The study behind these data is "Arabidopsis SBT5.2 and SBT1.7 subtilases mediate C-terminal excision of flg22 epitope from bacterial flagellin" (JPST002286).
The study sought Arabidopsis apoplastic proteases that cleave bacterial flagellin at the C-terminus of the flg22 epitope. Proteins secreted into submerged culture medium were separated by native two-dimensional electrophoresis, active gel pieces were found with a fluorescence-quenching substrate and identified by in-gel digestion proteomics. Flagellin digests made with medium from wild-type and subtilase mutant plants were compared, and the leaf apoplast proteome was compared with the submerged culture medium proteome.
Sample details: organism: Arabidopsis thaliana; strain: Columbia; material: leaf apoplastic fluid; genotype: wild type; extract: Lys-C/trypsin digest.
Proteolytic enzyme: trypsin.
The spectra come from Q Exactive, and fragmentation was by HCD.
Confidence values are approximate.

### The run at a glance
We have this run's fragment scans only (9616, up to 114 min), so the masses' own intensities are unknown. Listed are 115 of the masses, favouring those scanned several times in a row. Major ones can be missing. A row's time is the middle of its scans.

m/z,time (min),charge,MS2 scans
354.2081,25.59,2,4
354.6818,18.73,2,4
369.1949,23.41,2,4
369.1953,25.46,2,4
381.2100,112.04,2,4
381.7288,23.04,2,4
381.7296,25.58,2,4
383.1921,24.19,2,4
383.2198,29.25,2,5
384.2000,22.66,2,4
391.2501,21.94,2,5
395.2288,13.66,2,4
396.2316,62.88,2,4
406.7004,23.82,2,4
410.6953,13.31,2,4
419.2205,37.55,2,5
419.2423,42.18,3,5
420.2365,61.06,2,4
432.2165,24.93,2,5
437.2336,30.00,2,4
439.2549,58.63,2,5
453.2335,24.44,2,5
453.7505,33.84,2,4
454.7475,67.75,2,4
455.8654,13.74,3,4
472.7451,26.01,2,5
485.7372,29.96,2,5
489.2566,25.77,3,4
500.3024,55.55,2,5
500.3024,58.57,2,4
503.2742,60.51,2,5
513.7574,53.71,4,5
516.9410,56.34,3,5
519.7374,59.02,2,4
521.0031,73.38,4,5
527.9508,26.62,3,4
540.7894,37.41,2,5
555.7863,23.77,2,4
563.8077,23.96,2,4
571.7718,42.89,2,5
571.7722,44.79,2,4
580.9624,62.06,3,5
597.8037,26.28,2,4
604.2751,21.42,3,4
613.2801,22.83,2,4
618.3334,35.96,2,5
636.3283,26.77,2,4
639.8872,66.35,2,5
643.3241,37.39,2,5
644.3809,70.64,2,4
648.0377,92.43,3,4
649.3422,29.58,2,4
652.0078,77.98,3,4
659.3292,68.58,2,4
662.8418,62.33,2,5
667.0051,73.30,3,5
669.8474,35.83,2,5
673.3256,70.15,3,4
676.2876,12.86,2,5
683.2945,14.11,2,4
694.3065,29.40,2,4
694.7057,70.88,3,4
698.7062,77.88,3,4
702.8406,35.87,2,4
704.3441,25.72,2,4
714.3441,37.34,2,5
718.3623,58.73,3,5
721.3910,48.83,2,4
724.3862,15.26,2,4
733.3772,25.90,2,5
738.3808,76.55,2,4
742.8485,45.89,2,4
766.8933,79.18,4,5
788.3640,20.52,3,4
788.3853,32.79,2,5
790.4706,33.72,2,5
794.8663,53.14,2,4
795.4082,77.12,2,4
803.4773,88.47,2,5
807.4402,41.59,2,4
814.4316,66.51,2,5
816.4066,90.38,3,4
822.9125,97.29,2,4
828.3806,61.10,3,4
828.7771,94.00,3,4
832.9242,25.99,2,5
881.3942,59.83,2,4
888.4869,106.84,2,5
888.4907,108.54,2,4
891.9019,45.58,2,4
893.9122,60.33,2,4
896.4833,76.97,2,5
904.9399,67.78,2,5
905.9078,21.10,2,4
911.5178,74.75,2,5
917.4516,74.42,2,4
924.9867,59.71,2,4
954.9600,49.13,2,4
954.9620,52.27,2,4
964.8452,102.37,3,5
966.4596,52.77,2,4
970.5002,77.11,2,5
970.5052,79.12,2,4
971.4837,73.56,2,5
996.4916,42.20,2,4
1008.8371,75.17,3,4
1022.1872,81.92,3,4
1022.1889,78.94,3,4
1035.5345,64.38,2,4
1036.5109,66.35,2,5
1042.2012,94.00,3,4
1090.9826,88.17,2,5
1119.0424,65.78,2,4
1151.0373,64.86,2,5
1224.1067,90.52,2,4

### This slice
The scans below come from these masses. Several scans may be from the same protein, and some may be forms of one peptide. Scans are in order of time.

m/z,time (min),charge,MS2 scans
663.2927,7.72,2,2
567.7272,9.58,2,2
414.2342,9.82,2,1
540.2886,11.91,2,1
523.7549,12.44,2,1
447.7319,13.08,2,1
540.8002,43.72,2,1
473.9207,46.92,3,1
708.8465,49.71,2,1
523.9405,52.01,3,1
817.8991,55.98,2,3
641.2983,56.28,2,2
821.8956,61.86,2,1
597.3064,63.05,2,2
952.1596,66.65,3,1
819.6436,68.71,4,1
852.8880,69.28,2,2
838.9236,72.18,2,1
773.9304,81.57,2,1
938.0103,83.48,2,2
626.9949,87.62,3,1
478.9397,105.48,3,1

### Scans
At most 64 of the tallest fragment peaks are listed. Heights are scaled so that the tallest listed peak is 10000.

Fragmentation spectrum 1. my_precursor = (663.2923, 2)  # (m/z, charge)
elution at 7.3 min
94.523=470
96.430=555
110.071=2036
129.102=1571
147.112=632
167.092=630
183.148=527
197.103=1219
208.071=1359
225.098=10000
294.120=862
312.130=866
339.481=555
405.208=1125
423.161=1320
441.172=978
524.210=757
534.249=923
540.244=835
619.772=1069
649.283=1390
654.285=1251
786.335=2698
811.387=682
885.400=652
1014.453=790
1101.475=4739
Assignments:
- 110.071: Imm-H
- 129.102: y1-H2O
- 147.112: y1
- 197.103: a2
- 225.098: b2
- 294.120: b3-H2O
- 312.130: b3
- 405.208: y4
- 423.161: b4-H2O
- 441.172: b4
- 524.210: b10-H2O 2+
- 534.249: y5
- 540.244: b5
- 619.772: y11 2+
- 649.283: y6
- 654.285: p-H2O 2+
- 786.335: y7
- 885.400: y8
- 1014.453: y9
- 1101.475: y10
Peptide candidates:
1. SHSEVHDESGNK (99%)

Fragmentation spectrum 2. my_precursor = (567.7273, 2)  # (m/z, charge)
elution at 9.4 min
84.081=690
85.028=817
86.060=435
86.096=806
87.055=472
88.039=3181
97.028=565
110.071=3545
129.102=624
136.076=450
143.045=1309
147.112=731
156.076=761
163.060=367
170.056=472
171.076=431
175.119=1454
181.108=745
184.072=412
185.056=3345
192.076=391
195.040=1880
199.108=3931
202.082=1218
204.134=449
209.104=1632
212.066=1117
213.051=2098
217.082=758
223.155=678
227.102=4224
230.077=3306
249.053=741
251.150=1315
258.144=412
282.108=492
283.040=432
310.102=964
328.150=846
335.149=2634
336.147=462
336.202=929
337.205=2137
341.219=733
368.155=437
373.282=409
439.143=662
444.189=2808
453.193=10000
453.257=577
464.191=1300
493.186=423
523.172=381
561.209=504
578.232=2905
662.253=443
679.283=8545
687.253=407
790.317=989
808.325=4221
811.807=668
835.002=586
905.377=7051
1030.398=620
Assignments:
- 87.055: Imm-N
- 88.039: a1
- 175.119: y1
- 199.108: int PE-CO
- 202.082: a2
- 212.066: b2-H2O
- 213.051: b2-NH3
- 227.102: int PE
- 230.077: b2
- 310.102: b3-NH3
- 328.150: int PET
- 335.149: y2
- 439.143: b4-NH3
- 444.189: y7-H2O 2+
- 453.193: y7 2+
- 464.191: y3
- 561.209: y4-NH3
- 578.232: y4
- 662.253: y5-NH3
- 679.283: y5
- 790.317: y6-H2O
- 808.325: y6
- 905.377: y7
Peptide candidates:
1. DNPETNEC(cam)R (99%)

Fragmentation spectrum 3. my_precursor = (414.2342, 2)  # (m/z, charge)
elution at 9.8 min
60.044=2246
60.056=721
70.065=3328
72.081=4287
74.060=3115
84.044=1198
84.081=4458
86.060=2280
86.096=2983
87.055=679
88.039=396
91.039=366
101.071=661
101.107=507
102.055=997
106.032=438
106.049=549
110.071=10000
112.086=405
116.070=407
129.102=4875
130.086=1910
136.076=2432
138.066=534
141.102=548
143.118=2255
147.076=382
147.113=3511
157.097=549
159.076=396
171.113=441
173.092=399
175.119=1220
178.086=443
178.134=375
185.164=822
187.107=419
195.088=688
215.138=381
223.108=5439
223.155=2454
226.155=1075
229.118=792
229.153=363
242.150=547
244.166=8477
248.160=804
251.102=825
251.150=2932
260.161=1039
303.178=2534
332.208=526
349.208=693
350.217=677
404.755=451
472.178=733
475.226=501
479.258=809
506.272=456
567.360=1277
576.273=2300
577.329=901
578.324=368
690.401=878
Assignments:
- 72.081: Imm-V
- 74.060: Imm-T
- 84.044: Imm-E-H2O
- 84.081: Imm-K-NH3
- 86.096: Imm-L/I
- 101.107: Imm-K
- 102.055: Imm-E
- 110.071: Imm-H
- 129.102: y1-H2O
- 130.086: y1-NH3
- 147.113: y1
- 223.155: a2
- 248.160: y2
- 251.150: b2
- 332.208: b3-H2O
- 349.208: y3
- 350.217: b3
- 479.258: b4
- 690.401: y6
Peptide candidates:
1. HLVETTK (50%)
2. HIVETTK (50%)

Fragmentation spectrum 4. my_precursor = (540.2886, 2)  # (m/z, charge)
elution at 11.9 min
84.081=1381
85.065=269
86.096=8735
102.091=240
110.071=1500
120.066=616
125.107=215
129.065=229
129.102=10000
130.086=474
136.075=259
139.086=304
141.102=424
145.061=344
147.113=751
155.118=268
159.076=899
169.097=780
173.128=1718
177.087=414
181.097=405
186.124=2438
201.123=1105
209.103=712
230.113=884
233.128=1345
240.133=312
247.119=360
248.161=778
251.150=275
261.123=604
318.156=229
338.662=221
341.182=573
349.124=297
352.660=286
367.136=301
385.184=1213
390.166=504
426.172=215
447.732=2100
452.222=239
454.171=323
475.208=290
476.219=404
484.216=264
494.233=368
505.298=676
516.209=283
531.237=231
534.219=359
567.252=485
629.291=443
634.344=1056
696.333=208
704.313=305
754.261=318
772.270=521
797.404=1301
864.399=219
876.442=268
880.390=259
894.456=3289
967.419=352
Assignments:
- 84.081: Imm-K-NH3
- 86.096: Imm-L/I
- 129.102: y1-H2O
- 130.086: y1-NH3
- 136.075: Imm-Y
- 147.113: y1
- 169.097: b2-NH3
- 186.124: b2
- 248.161: y2
- 390.166: int PYE
- 447.732: y8 2+
- 505.298: y5
- 534.219: int PYEGS
- 634.344: y6
- 797.404: y7
- 876.442: y8-H2O
- 894.456: y8
Peptide candidates:
1. GKPYEGSITK (99%)

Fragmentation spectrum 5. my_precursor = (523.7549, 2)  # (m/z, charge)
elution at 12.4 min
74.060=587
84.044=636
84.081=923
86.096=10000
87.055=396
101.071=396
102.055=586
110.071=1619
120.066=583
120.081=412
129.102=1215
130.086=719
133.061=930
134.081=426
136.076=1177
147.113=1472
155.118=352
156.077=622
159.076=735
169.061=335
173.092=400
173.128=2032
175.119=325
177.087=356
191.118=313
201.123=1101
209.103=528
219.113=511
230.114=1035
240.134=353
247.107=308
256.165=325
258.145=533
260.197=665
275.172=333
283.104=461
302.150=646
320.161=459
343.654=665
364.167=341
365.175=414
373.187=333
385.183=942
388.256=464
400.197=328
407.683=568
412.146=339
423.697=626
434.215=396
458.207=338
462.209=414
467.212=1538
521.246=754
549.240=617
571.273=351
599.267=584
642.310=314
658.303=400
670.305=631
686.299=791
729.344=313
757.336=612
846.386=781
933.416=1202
Assignments: no ion series assigned
Peptide candidates: unidentified

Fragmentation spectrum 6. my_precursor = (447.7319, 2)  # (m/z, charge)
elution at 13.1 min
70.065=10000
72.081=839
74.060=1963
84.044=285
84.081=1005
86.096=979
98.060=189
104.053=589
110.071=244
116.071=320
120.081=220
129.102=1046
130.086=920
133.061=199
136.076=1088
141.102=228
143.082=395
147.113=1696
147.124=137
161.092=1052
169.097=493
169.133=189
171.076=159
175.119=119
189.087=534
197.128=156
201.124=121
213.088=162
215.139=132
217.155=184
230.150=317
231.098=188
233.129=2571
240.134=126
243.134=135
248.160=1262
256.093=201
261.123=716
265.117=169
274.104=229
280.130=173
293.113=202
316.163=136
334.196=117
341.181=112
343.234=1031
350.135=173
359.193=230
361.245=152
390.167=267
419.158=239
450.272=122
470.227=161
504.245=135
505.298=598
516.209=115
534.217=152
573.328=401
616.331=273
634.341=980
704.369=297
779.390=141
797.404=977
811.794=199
Relative to scan 4, this peptide measures about 185.11 Da lighter. Recurring here: scan 4's y1, y2, y5, y6 and y7.
Assignments:
- 70.065: Imm-P
- 74.060: Imm-T
- 84.044: Imm-E-H2O
- 84.081: Imm-K-NH3
- 86.096: Imm-L/I
- 129.102: y1-H2O
- 130.086: y1-NH3
- 136.076: Imm-Y
- 147.113: y1
- 197.128: int IT-H2O
- 201.124: int SI
- 215.139: int IT
- 230.150: y2-H2O
- 233.129: a2
- 248.160: y2
- 256.093: int EGS-H2O
- 261.123: b2
- 265.117: int YE-CO
- 274.104: int EGS
- 293.113: int YE
- 343.234: y3-H2O
- 350.135: int YEG
- 359.193: int GSIT
- 361.245: y3
- 390.167: b3
- 505.298: y5
- 516.209: b5-H2O
- 534.217: b5
- 616.331: y6-H2O
- 634.341: y6
- 779.390: y7-H2O
- 797.404: y7
Peptide candidates:
1. PYEGSITK (99%)

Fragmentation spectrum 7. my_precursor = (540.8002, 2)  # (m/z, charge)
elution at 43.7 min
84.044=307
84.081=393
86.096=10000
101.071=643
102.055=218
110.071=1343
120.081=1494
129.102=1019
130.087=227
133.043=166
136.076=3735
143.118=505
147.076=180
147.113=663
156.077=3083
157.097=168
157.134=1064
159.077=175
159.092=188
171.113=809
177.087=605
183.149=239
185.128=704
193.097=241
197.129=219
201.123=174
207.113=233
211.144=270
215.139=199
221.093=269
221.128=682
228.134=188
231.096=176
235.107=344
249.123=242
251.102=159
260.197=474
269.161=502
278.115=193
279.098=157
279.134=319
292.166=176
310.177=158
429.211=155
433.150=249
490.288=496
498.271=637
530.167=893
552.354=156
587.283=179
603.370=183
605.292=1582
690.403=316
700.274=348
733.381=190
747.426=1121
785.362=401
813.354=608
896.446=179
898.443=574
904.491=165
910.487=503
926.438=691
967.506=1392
Assignments:
- 84.044: Imm-E-H2O
- 84.081: Imm-K-NH3
- 86.096: Imm-L/I
- 102.055: Imm-E
- 129.102: y1-H2O
- 130.087: y1-NH3
- 136.076: Imm-Y
- 143.118: a2
- 147.113: y1
- 171.113: b2
- 193.097: int GY-CO
- 197.129: int IT-H2O
- 201.123: int SI
- 215.139: int IT
- 221.093: int GY
- 231.096: int TE
- 260.197: y2
- 278.115: int GYG
- 490.288: y4
- 603.370: y5
- 690.403: y6
- 747.426: y7
- 910.487: y8
- 967.506: y9
Peptide candidates:
1. IGYGSITELK (99%)

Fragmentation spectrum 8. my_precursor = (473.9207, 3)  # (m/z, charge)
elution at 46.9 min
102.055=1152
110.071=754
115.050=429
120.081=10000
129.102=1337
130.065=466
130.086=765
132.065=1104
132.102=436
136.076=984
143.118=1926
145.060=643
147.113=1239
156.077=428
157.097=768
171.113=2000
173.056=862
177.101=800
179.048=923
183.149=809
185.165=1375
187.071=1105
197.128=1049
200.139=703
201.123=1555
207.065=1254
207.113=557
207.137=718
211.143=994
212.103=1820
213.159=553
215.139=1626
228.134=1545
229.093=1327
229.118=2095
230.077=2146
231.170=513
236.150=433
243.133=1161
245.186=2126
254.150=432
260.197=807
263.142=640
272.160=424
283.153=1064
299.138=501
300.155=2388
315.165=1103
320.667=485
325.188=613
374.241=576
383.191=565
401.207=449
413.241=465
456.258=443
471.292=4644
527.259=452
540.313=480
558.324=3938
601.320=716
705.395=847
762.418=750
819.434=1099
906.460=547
Assignments:
- 102.055: Imm-E
- 115.050: int GG
- 120.081: Imm-F
- 129.102: y1-H2O
- 130.086: y1-NH3
- 143.118: a2
- 145.060: int SG
- 147.113: y1
- 171.113: b2
- 187.071: int GE
- 197.128: int IT-H2O
- 200.139: int NL-CO
- 212.103: int PN
- 215.139: int IT
- 228.134: int NL
- 236.150: y4 2+
- 243.133: int EI
- 260.197: y2
- 272.160: a3
- 300.155: b3
- 325.188: int PNL
- 374.241: y3
- 413.241: b4
- 471.292: y4
- 540.313: y5-H2O
- 558.324: y5
- 601.320: b6
- 705.395: y6
- 762.418: y7
- 819.434: y8
- 906.460: y9
Peptide candidates:
1. IGEITSGGFSPNLK (99%)

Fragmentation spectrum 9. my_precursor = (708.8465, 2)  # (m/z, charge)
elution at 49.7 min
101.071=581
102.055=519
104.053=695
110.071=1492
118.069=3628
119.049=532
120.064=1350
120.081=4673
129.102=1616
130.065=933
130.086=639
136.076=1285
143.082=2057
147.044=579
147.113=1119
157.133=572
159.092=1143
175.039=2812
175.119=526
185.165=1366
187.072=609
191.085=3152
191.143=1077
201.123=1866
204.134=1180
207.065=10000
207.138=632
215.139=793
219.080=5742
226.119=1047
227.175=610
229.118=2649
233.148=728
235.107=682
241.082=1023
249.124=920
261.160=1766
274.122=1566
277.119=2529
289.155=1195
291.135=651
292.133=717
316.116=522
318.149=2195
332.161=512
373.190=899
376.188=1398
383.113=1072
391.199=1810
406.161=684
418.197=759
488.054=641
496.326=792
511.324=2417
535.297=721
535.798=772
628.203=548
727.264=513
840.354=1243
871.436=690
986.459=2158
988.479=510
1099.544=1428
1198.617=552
Assignments:
- 102.055: Imm-E
- 104.053: Imm-M
- 110.071: Imm-H
- 129.102: y1-H2O
- 130.086: y1-NH3
- 147.113: y1
- 191.085: a2
- 219.080: b2
- 318.149: b3
- 496.326: y4
- 871.436: y7
- 986.459: y8
- 1099.544: y9
- 1198.617: y10
Peptide candidates:
1. SMVIDMEDHVLK (99%)

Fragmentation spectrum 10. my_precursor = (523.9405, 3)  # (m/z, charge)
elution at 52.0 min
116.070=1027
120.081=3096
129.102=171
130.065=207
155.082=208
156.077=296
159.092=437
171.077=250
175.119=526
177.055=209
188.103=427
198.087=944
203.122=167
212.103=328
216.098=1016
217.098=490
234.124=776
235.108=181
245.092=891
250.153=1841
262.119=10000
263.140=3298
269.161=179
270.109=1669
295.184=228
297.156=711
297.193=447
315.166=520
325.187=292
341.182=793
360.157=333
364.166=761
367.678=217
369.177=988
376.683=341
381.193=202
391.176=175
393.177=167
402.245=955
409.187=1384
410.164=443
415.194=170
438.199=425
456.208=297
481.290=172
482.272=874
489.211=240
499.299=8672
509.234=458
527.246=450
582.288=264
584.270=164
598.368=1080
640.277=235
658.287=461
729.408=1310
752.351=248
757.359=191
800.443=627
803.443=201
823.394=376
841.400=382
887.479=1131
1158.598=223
Assignments:
- 175.119: y1
- 188.103: a2
- 198.087: b2-H2O
- 212.103: int PGG
- 216.098: b2
- 250.153: y5 2+
- 270.109: int PGD
- 297.156: b3-H2O
- 315.166: b3
- 325.187: int PGGI
- 369.177: int VPGD
- 402.245: y4
- 456.208: int PGDVS
- 482.272: y5-NH3
- 499.299: y5
- 527.246: int PGDVSA
- 584.270: b6
- 598.368: y6
- 729.408: y7
- 752.351: b8-H2O
- 800.443: y8
- 823.394: b9-H2O
- 841.400: b9
- 887.479: y9
- 1158.598: y12
Peptide candidates:
1. NTVPGDVSAMVPGGIR (99%)

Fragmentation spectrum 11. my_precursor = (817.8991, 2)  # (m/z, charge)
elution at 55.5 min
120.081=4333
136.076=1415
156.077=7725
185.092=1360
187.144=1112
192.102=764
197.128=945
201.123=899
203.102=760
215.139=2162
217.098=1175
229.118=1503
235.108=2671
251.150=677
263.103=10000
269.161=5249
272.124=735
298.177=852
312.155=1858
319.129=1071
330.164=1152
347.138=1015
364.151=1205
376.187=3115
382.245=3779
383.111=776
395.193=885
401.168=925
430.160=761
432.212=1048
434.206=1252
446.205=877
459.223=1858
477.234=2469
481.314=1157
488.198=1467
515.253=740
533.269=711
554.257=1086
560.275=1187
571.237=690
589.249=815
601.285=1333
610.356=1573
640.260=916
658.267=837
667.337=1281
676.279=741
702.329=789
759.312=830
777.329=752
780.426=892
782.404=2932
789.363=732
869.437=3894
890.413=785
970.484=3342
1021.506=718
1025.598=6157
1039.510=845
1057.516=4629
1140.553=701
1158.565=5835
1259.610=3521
Assignments:
- 120.081: Imm-F
- 156.077: y1
- 185.092: int TT-H2O
- 187.144: int LT-CO
- 197.128: int LT-H2O
- 201.123: int DL-CO
- 203.102: int TT
- 215.139: int LT
- 229.118: int DL
- 235.108: a2
- 251.150: y2-H2O
- 263.103: b2
- 269.161: y2
- 312.155: int DLT-H2O
- 330.164: int DLT
- 376.187: b3
- 382.245: y3
- 401.168: int GDEV
- 459.223: b4-H2O
- 477.234: b4
- 481.314: y4
- 560.275: b5-H2O
- 610.356: y5
- 782.404: y7
- 869.437: y8
- 970.484: y9
- 1039.510: y10-H2O
- 1057.516: y10
- 1140.553: y11-H2O
- 1158.565: y11
- 1259.610: y12
Peptide candidates:
1. FDLTTSTSGDEVILH (99%)

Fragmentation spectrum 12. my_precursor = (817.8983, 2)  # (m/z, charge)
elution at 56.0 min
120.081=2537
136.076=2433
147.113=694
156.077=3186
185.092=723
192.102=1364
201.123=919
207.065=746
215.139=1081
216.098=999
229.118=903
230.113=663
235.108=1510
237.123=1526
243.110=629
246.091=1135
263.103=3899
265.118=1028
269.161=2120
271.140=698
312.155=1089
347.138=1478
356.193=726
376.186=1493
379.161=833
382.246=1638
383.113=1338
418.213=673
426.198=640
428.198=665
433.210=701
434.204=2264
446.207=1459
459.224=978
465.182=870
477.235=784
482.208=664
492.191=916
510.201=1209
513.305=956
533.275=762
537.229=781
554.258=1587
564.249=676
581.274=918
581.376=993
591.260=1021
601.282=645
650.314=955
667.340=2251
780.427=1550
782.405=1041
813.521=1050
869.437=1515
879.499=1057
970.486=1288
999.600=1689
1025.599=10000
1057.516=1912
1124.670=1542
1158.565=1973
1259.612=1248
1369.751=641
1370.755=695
Same precursor as scan 11. Recurring here: that scan's y2, y3, y7, y8, y9, y10, y11 and y12.
Assignments:
- 120.081: Imm-F
- 156.077: y1
- 235.108: a2
- 263.103: b2
- 269.161: y2
- 376.186: b3
- 382.246: y3
- 459.224: b4-H2O
- 477.235: b4
- 782.405: y7
- 869.437: y8
- 970.486: y9
- 1057.516: y10
- 1158.565: y11
- 1259.612: y12
Peptide candidates:
1. FDLTTSTSGDEVILH (99%)

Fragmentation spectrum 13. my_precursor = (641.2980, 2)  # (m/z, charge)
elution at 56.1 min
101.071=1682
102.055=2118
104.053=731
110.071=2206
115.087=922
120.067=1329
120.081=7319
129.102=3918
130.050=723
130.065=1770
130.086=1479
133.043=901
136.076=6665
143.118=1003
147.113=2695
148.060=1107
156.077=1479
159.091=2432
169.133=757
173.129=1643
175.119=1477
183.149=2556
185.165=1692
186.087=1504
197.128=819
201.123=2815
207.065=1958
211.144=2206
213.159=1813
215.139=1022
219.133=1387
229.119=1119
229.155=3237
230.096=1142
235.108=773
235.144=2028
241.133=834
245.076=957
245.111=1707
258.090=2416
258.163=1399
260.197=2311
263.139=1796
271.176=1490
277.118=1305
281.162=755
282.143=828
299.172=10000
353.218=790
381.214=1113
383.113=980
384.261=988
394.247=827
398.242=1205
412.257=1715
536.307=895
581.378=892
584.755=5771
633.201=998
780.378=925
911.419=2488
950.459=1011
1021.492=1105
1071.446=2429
Assignments:
- 102.055: Imm-E
- 104.053: Imm-M
- 120.081: Imm-F
- 129.102: y1-H2O
- 130.086: y1-NH3
- 133.043: Imm-C(cam)
- 147.113: y1
- 183.149: a2
- 211.144: b2
- 260.197: y2
- 536.307: y4
- 584.755: y9 2+
- 633.201: int PC(cam)MED
- 780.378: y6
- 911.419: y7
- 1071.446: y8
Peptide candidates:
1. IPC(cam)MEDFELK (99%)

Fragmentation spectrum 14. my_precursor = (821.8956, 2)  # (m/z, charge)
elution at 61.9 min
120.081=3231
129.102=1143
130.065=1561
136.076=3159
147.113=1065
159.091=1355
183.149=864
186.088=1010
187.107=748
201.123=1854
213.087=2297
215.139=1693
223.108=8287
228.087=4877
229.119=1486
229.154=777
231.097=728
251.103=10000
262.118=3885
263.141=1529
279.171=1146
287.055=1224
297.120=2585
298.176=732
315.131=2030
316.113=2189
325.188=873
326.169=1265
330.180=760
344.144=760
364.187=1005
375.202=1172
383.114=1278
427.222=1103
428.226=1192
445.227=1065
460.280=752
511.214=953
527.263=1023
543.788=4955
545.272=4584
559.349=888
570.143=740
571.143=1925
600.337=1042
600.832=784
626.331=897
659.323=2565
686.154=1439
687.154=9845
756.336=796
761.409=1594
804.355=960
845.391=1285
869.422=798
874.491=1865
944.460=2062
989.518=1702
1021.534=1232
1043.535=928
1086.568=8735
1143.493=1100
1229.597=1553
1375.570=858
Assignments:
- 129.102: y1-H2O
- 147.113: y1
- 159.091: Imm-W
- 297.120: b3-H2O
- 315.131: b3
- 511.214: b5-H2O
- 527.263: y4-H2O
- 545.272: y4
- 659.323: y5
- 845.391: y6
- 944.460: y7
- 1043.535: y8
- 1229.597: y10
Peptide candidates:
1. EGQVDAVVWNPWDK (99%)

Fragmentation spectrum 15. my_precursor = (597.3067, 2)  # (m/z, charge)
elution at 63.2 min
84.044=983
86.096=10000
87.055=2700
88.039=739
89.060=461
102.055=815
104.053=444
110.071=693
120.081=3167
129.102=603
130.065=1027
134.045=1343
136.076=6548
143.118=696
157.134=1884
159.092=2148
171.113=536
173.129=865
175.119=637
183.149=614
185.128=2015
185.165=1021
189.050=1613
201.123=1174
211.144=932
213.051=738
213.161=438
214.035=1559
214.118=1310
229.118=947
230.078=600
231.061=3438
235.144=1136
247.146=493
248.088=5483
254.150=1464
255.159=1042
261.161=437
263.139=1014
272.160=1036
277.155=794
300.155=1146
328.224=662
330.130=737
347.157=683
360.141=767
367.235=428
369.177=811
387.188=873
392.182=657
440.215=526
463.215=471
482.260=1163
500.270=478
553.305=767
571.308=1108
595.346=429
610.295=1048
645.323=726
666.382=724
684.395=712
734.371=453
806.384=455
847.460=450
Assignments:
- 84.044: Imm-E-H2O
- 86.096: Imm-L/I
- 102.055: Imm-E
- 104.053: Imm-M
- 129.102: y1-H2O
- 143.118: a2
- 171.113: b2
- 272.160: a3
- 300.155: b3
- 369.177: b4-H2O
- 387.188: b4
- 482.260: b5-H2O
- 500.270: b5
- 553.305: b6-H2O
- 571.308: b6
- 666.382: b7-H2O
- 684.395: b7
Peptide candidates:
1. IGESIAIESM(ox)K (50%)

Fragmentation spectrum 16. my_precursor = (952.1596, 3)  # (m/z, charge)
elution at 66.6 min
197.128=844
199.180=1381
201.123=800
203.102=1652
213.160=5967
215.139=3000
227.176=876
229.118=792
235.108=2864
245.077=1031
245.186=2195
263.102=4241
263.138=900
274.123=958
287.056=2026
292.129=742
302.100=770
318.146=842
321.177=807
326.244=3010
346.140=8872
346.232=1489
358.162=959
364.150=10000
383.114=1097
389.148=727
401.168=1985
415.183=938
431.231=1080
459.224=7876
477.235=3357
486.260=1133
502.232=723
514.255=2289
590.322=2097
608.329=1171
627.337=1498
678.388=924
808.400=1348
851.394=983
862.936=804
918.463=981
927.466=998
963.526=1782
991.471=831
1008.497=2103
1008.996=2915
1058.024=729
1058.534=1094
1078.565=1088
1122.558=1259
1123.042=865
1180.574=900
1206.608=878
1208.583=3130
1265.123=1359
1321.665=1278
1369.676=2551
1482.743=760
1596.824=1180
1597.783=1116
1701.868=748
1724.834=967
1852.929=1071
Assignments:
- 213.160: b2
- 302.100: int GDE
- 321.177: y3
- 326.244: b3
- 401.168: int GDEV
- 415.183: int LGDE
- 678.388: y6
- 862.936: y14 2+
- 918.463: y15-NH3 2+
- 963.526: y8
- 1008.497: y16 2+
- 1008.996: y16 2+ isotope
- 1058.024: y17 2+
- 1058.534: y17 2+ isotope
- 1078.565: y9
- 1122.558: y18 2+
- 1206.608: y10
- 1208.583: y20 2+
- 1265.123: y21 2+
- 1321.665: y22 2+
- 1369.676: y11
- 1482.743: y12
- 1596.824: y13
- 1724.834: y14
- 1852.929: y15
Peptide candidates:
1. LVLLGDEVYQQNIYQDERPFISSK (99%)

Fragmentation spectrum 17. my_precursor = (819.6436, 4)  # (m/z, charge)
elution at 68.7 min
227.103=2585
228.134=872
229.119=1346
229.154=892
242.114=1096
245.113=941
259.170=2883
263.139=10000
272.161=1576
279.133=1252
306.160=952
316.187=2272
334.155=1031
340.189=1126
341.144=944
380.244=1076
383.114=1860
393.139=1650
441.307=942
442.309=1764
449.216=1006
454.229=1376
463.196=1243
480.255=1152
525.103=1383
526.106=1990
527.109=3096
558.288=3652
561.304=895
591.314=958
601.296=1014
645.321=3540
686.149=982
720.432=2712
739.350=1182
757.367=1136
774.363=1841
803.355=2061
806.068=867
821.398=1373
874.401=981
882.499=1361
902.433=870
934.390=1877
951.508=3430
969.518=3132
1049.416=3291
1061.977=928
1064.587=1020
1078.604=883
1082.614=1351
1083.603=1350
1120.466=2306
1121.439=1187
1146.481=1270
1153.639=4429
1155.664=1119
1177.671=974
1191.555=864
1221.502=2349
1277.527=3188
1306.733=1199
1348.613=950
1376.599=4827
Assignments:
- 272.161: int TGL
- 340.189: int PEI
- 341.144: int PNE
- 454.229: int PEIN
- 558.288: y5
- 601.296: int PEINF
- 645.321: y6
- 774.363: y7
- 882.499: b9
- 934.390: y8
- 951.508: b10-H2O
- 969.518: b10
- 1049.416: y9
- 1061.977: y19 2+
- 1064.587: b11-H2O
- 1082.614: b11
- 1120.466: y10
- 1153.639: b12
- 1221.502: y11
Peptide candidates:
1. LVGFHGTGLSIAPEINFSDVTADC(cam)ESPNEAK (90%)

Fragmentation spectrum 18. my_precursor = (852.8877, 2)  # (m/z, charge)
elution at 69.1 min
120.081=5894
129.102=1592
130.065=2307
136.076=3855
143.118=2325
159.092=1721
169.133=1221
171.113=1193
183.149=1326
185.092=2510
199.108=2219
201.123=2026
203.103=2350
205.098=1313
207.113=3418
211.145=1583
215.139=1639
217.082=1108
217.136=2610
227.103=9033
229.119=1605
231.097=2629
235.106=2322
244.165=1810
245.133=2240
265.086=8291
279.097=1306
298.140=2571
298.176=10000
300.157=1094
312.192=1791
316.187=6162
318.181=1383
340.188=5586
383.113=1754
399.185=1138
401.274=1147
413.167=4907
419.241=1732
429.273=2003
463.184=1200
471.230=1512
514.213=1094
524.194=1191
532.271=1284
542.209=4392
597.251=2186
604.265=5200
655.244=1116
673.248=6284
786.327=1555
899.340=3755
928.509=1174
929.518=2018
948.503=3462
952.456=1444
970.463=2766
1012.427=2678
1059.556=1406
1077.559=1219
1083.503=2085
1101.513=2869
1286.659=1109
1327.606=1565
Assignments:
- 185.092: b2-H2O
- 203.103: b2
- 265.086: y2
- 298.140: int PAE
- 298.176: b3-H2O
- 316.187: b3
- 340.188: int PEI
- 401.274: a4
- 413.167: int PAED
- 429.273: b4
- 471.230: int MPEI
- 542.209: int PAEDE
- 604.265: y5
- 673.248: int PAEDEM
- 952.456: b9-H2O
- 1083.503: b10-H2O
- 1101.513: b10
- 1327.606: b12
Peptide candidates:
1. TTILPAEDEMPEIMD (99%)

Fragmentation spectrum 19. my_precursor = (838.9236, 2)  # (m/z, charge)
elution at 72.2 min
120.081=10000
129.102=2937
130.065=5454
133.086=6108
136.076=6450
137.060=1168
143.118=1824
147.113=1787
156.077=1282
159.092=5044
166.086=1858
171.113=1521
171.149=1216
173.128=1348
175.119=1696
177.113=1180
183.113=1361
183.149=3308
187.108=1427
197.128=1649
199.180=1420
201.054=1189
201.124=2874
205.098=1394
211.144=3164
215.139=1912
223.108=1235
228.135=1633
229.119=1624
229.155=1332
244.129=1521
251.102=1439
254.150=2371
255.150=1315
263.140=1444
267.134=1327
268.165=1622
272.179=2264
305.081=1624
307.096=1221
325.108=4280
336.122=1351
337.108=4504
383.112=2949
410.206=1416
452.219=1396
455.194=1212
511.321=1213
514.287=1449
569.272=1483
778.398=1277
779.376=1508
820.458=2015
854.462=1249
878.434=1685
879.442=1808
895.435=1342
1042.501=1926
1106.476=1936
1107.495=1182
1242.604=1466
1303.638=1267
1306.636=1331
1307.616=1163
Assignments: no ion series assigned
Peptide candidates: no confident match

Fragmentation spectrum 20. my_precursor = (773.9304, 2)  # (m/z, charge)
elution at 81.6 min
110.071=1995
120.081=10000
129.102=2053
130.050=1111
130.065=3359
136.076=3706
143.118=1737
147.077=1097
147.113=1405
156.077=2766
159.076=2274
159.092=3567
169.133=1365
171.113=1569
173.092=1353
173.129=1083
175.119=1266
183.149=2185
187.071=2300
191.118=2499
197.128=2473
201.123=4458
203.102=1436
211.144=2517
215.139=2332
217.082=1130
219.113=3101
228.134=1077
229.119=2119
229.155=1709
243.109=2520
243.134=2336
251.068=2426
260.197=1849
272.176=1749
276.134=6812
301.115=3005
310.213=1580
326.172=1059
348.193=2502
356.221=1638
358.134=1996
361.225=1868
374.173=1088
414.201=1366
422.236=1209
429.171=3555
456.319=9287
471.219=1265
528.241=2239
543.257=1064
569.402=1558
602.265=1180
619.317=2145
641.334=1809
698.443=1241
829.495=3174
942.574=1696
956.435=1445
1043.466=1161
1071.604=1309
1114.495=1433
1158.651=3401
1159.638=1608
Assignments:
- 120.081: Imm-F
- 129.102: y1-H2O
- 147.113: y1
- 191.118: a2
- 219.113: b2
- 260.197: y2
- 276.134: b3
- 310.213: int IPV
- 374.173: int EIM
- 456.319: y4
- 569.402: y5
- 698.443: y6
- 829.495: y7
- 942.574: y8
- 1071.604: y9
- 1158.651: y10
Peptide candidates:
1. FAGLSEIMEIPVLK (99%)

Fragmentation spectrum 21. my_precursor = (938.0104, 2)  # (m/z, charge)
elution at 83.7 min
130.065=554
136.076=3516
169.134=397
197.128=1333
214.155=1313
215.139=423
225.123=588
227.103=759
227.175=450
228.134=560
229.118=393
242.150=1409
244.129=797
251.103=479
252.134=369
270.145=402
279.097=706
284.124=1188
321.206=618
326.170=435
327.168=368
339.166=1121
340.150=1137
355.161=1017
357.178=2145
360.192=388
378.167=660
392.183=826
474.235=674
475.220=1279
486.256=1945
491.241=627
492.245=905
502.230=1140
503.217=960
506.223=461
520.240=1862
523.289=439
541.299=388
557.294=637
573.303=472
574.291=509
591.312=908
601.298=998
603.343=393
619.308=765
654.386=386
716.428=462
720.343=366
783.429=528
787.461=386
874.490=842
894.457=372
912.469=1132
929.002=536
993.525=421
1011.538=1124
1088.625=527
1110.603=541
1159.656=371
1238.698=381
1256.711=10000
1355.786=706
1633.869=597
Assignments:
- 136.076: Imm-Y
- 169.134: int VP-CO
- 197.128: int VP
- 214.155: a2
- 215.139: int TI
- 225.123: b2-NH3
- 229.118: int LD
- 242.150: b2
- 251.103: int DY-CO
- 252.134: int PAT-H2O
- 270.145: int PAT
- 279.097: int DY
- 339.166: b3-H2O
- 340.150: b3-NH3
- 357.178: b3
- 360.192: int YVP
- 378.167: int DYV
- 392.183: int LDY
- 475.220: int DYVP
- 492.245: a4
- 502.230: b4-H2O
- 503.217: b4-NH3
- 520.240: b4
- 541.299: int PATISA
- 591.312: a5
- 601.298: b5-H2O
- 603.343: y5
- 619.308: b5
- 716.428: y6
- 787.461: y7
- 874.490: y8
- 929.002: p-H2O 2+
- 1088.625: y10
- 1159.656: y11
- 1238.698: y12-H2O
- 1256.711: y12
- 1355.786: y13
- 1633.869: y15
Peptide candidates:
1. QLDYVPATISALEEVVK (99%)

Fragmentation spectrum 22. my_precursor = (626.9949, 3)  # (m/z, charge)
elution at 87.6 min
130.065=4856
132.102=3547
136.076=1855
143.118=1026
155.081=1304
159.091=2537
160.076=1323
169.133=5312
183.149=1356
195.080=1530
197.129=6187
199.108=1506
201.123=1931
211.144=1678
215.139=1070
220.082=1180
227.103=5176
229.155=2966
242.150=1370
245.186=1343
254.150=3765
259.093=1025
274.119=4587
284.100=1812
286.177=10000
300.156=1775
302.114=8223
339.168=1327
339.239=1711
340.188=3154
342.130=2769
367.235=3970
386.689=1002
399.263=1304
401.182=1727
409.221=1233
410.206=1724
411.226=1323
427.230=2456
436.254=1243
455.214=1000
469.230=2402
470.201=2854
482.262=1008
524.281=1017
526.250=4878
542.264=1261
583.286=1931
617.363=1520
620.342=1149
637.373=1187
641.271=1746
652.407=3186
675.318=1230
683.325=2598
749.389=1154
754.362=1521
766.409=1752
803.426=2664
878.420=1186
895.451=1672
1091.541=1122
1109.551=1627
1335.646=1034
Assignments:
- 132.102: y1
- 242.150: b2
- 245.186: y2
- 339.168: b3-NH3
- 409.221: b4-H2O
- 410.206: b4-NH3
- 427.230: b4
- 524.281: b5
- 620.342: b6-NH3
- 637.373: b6
- 749.389: b7-NH3
- 766.409: b7
- 878.420: b8-NH3
- 895.451: b8
- 1091.541: b10-H2O
- 1109.551: b10
- 1335.646: b12
Peptide candidates:
1. QLNAPLEEVDPEIADII (99%)

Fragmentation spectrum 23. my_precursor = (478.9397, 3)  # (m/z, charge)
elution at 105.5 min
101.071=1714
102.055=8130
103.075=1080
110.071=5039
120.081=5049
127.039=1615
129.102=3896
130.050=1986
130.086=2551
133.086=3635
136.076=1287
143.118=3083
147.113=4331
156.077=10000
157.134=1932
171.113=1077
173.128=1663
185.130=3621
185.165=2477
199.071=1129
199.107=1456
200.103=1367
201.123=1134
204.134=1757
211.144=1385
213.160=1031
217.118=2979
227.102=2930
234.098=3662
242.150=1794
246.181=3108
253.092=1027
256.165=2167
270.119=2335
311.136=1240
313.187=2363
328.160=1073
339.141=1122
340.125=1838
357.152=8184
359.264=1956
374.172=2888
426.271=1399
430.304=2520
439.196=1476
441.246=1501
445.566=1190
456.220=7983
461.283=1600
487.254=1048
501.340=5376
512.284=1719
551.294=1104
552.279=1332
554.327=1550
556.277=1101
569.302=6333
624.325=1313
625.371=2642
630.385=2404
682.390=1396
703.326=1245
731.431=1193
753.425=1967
Assignments:
- 101.071: Imm-Q
- 110.071: Imm-H
- 156.077: y1
- 157.134: a2
- 185.130: b2
- 200.103: int AGA
- 242.150: int AGI
- 253.092: y2-NH3
- 270.119: y2
- 313.187: int AIQ
- 328.160: int QAGA
- 339.141: y3-H2O
- 340.125: y3-NH3
- 357.152: y3
- 426.271: b4
- 439.196: y4-NH3
- 441.246: y9 2+
- 456.220: y4
- 551.294: y5-H2O
- 552.279: y5-NH3
- 554.327: b6
- 569.302: y5
- 625.371: b7
- 682.390: y6
- 753.425: b9
Peptide candidates:
1. IAIQAGAAGIIVSNH (99%)

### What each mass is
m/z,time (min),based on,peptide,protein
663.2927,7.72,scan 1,SHSEVHDESGNK,GDCST
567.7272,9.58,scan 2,DNPETNEC(cam)R,CP12-2 (A0A178VHQ2)
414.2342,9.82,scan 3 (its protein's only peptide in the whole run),HLVETTK (I or L uncertain),At3g57050 (rests on one peptide)
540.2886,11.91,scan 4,GKPYEGSITK,GDCST
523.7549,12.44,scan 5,unknown,-
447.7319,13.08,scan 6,PYEGSITK,GDCST
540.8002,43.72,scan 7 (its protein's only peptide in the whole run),IGYGSITELK,hypothetical protein (A0A7G2F8W7) (rests on one peptide)
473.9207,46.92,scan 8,IGEITSGGFSPNLK,GDCST
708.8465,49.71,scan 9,SMVIDMEDHVLK,"Major latex protein, putative (Q8L942)"
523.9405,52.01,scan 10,NTVPGDVSAMVPGGIR,SHM1 (or a close relative)
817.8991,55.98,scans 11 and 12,FDLTTSTSGDEVILH,FLA8
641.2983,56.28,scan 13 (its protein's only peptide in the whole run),IPC(cam)MEDFELK,UGE1 (rests on one peptide)
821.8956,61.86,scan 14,EGQVDAVVWNPWDK,glucose-6-phosphate 1-epimerase (Q9SVZ5)
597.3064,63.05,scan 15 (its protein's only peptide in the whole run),IGESIAIESM(ox)K (uncertain),"Uncharacterized protein LOC104223143 (A0A1U7WF08), if the peptide is right (rests on one peptide)"
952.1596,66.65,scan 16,LVLLGDEVYQQNIYQDERPFISSK,GGAT1 (or a close relative)
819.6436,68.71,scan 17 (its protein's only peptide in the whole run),LVGFHGTGLSIAPEINFSDVTADC(cam)ESPNEAK,ATS1 (rests on one peptide)
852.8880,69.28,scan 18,TTILPAEDEMPEIMD,GGAT1
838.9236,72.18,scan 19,unknown,-
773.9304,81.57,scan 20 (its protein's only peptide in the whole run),FAGLSEIMEIPVLK,RPL31 (rests on one peptide)
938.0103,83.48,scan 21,QLDYVPATISALEEVVK,GLO2 (or a close relative)
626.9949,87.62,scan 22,QLNAPLEEVDPEIADII,SHM1
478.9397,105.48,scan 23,IAIQAGAAGIIVSNH,GLO2 (or a close relative)

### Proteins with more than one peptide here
- Scans 1, 4, 6 and 8: 4 peptides of Aminomethyltransferase, mitochondrial (GDCST, O65396, Arabidopsis thaliana). These scans cover residues 337-362 and 387-396 of its 408 residues.
- Scans 10 and 22: 2 peptides of Serine hydroxymethyltransferase 1, mitochondrial (SHM1, Q9SZJ5, Arabidopsis thaliana). These scans cover residues 50-66 and 415-430 of its 517 residues. 1 of the peptides could also come from a close relative.
- Scans 16 and 18: 2 peptides of Glutamate--glyoxylate aminotransferase 1 (GGAT1, Q9LR30, Arabidopsis thaliana). These scans cover residues 244-267 and 445-459 of its 481 residues. 1 of the peptides could also come from a close relative.
- Scans 21 and 23: 2 peptides of Glycolate oxidase 2 (GLO2, Q9LRS0, Arabidopsis thaliana). These scans cover residues 240-254 and 258-274 of its 367 residues. Each could also come from a close relative.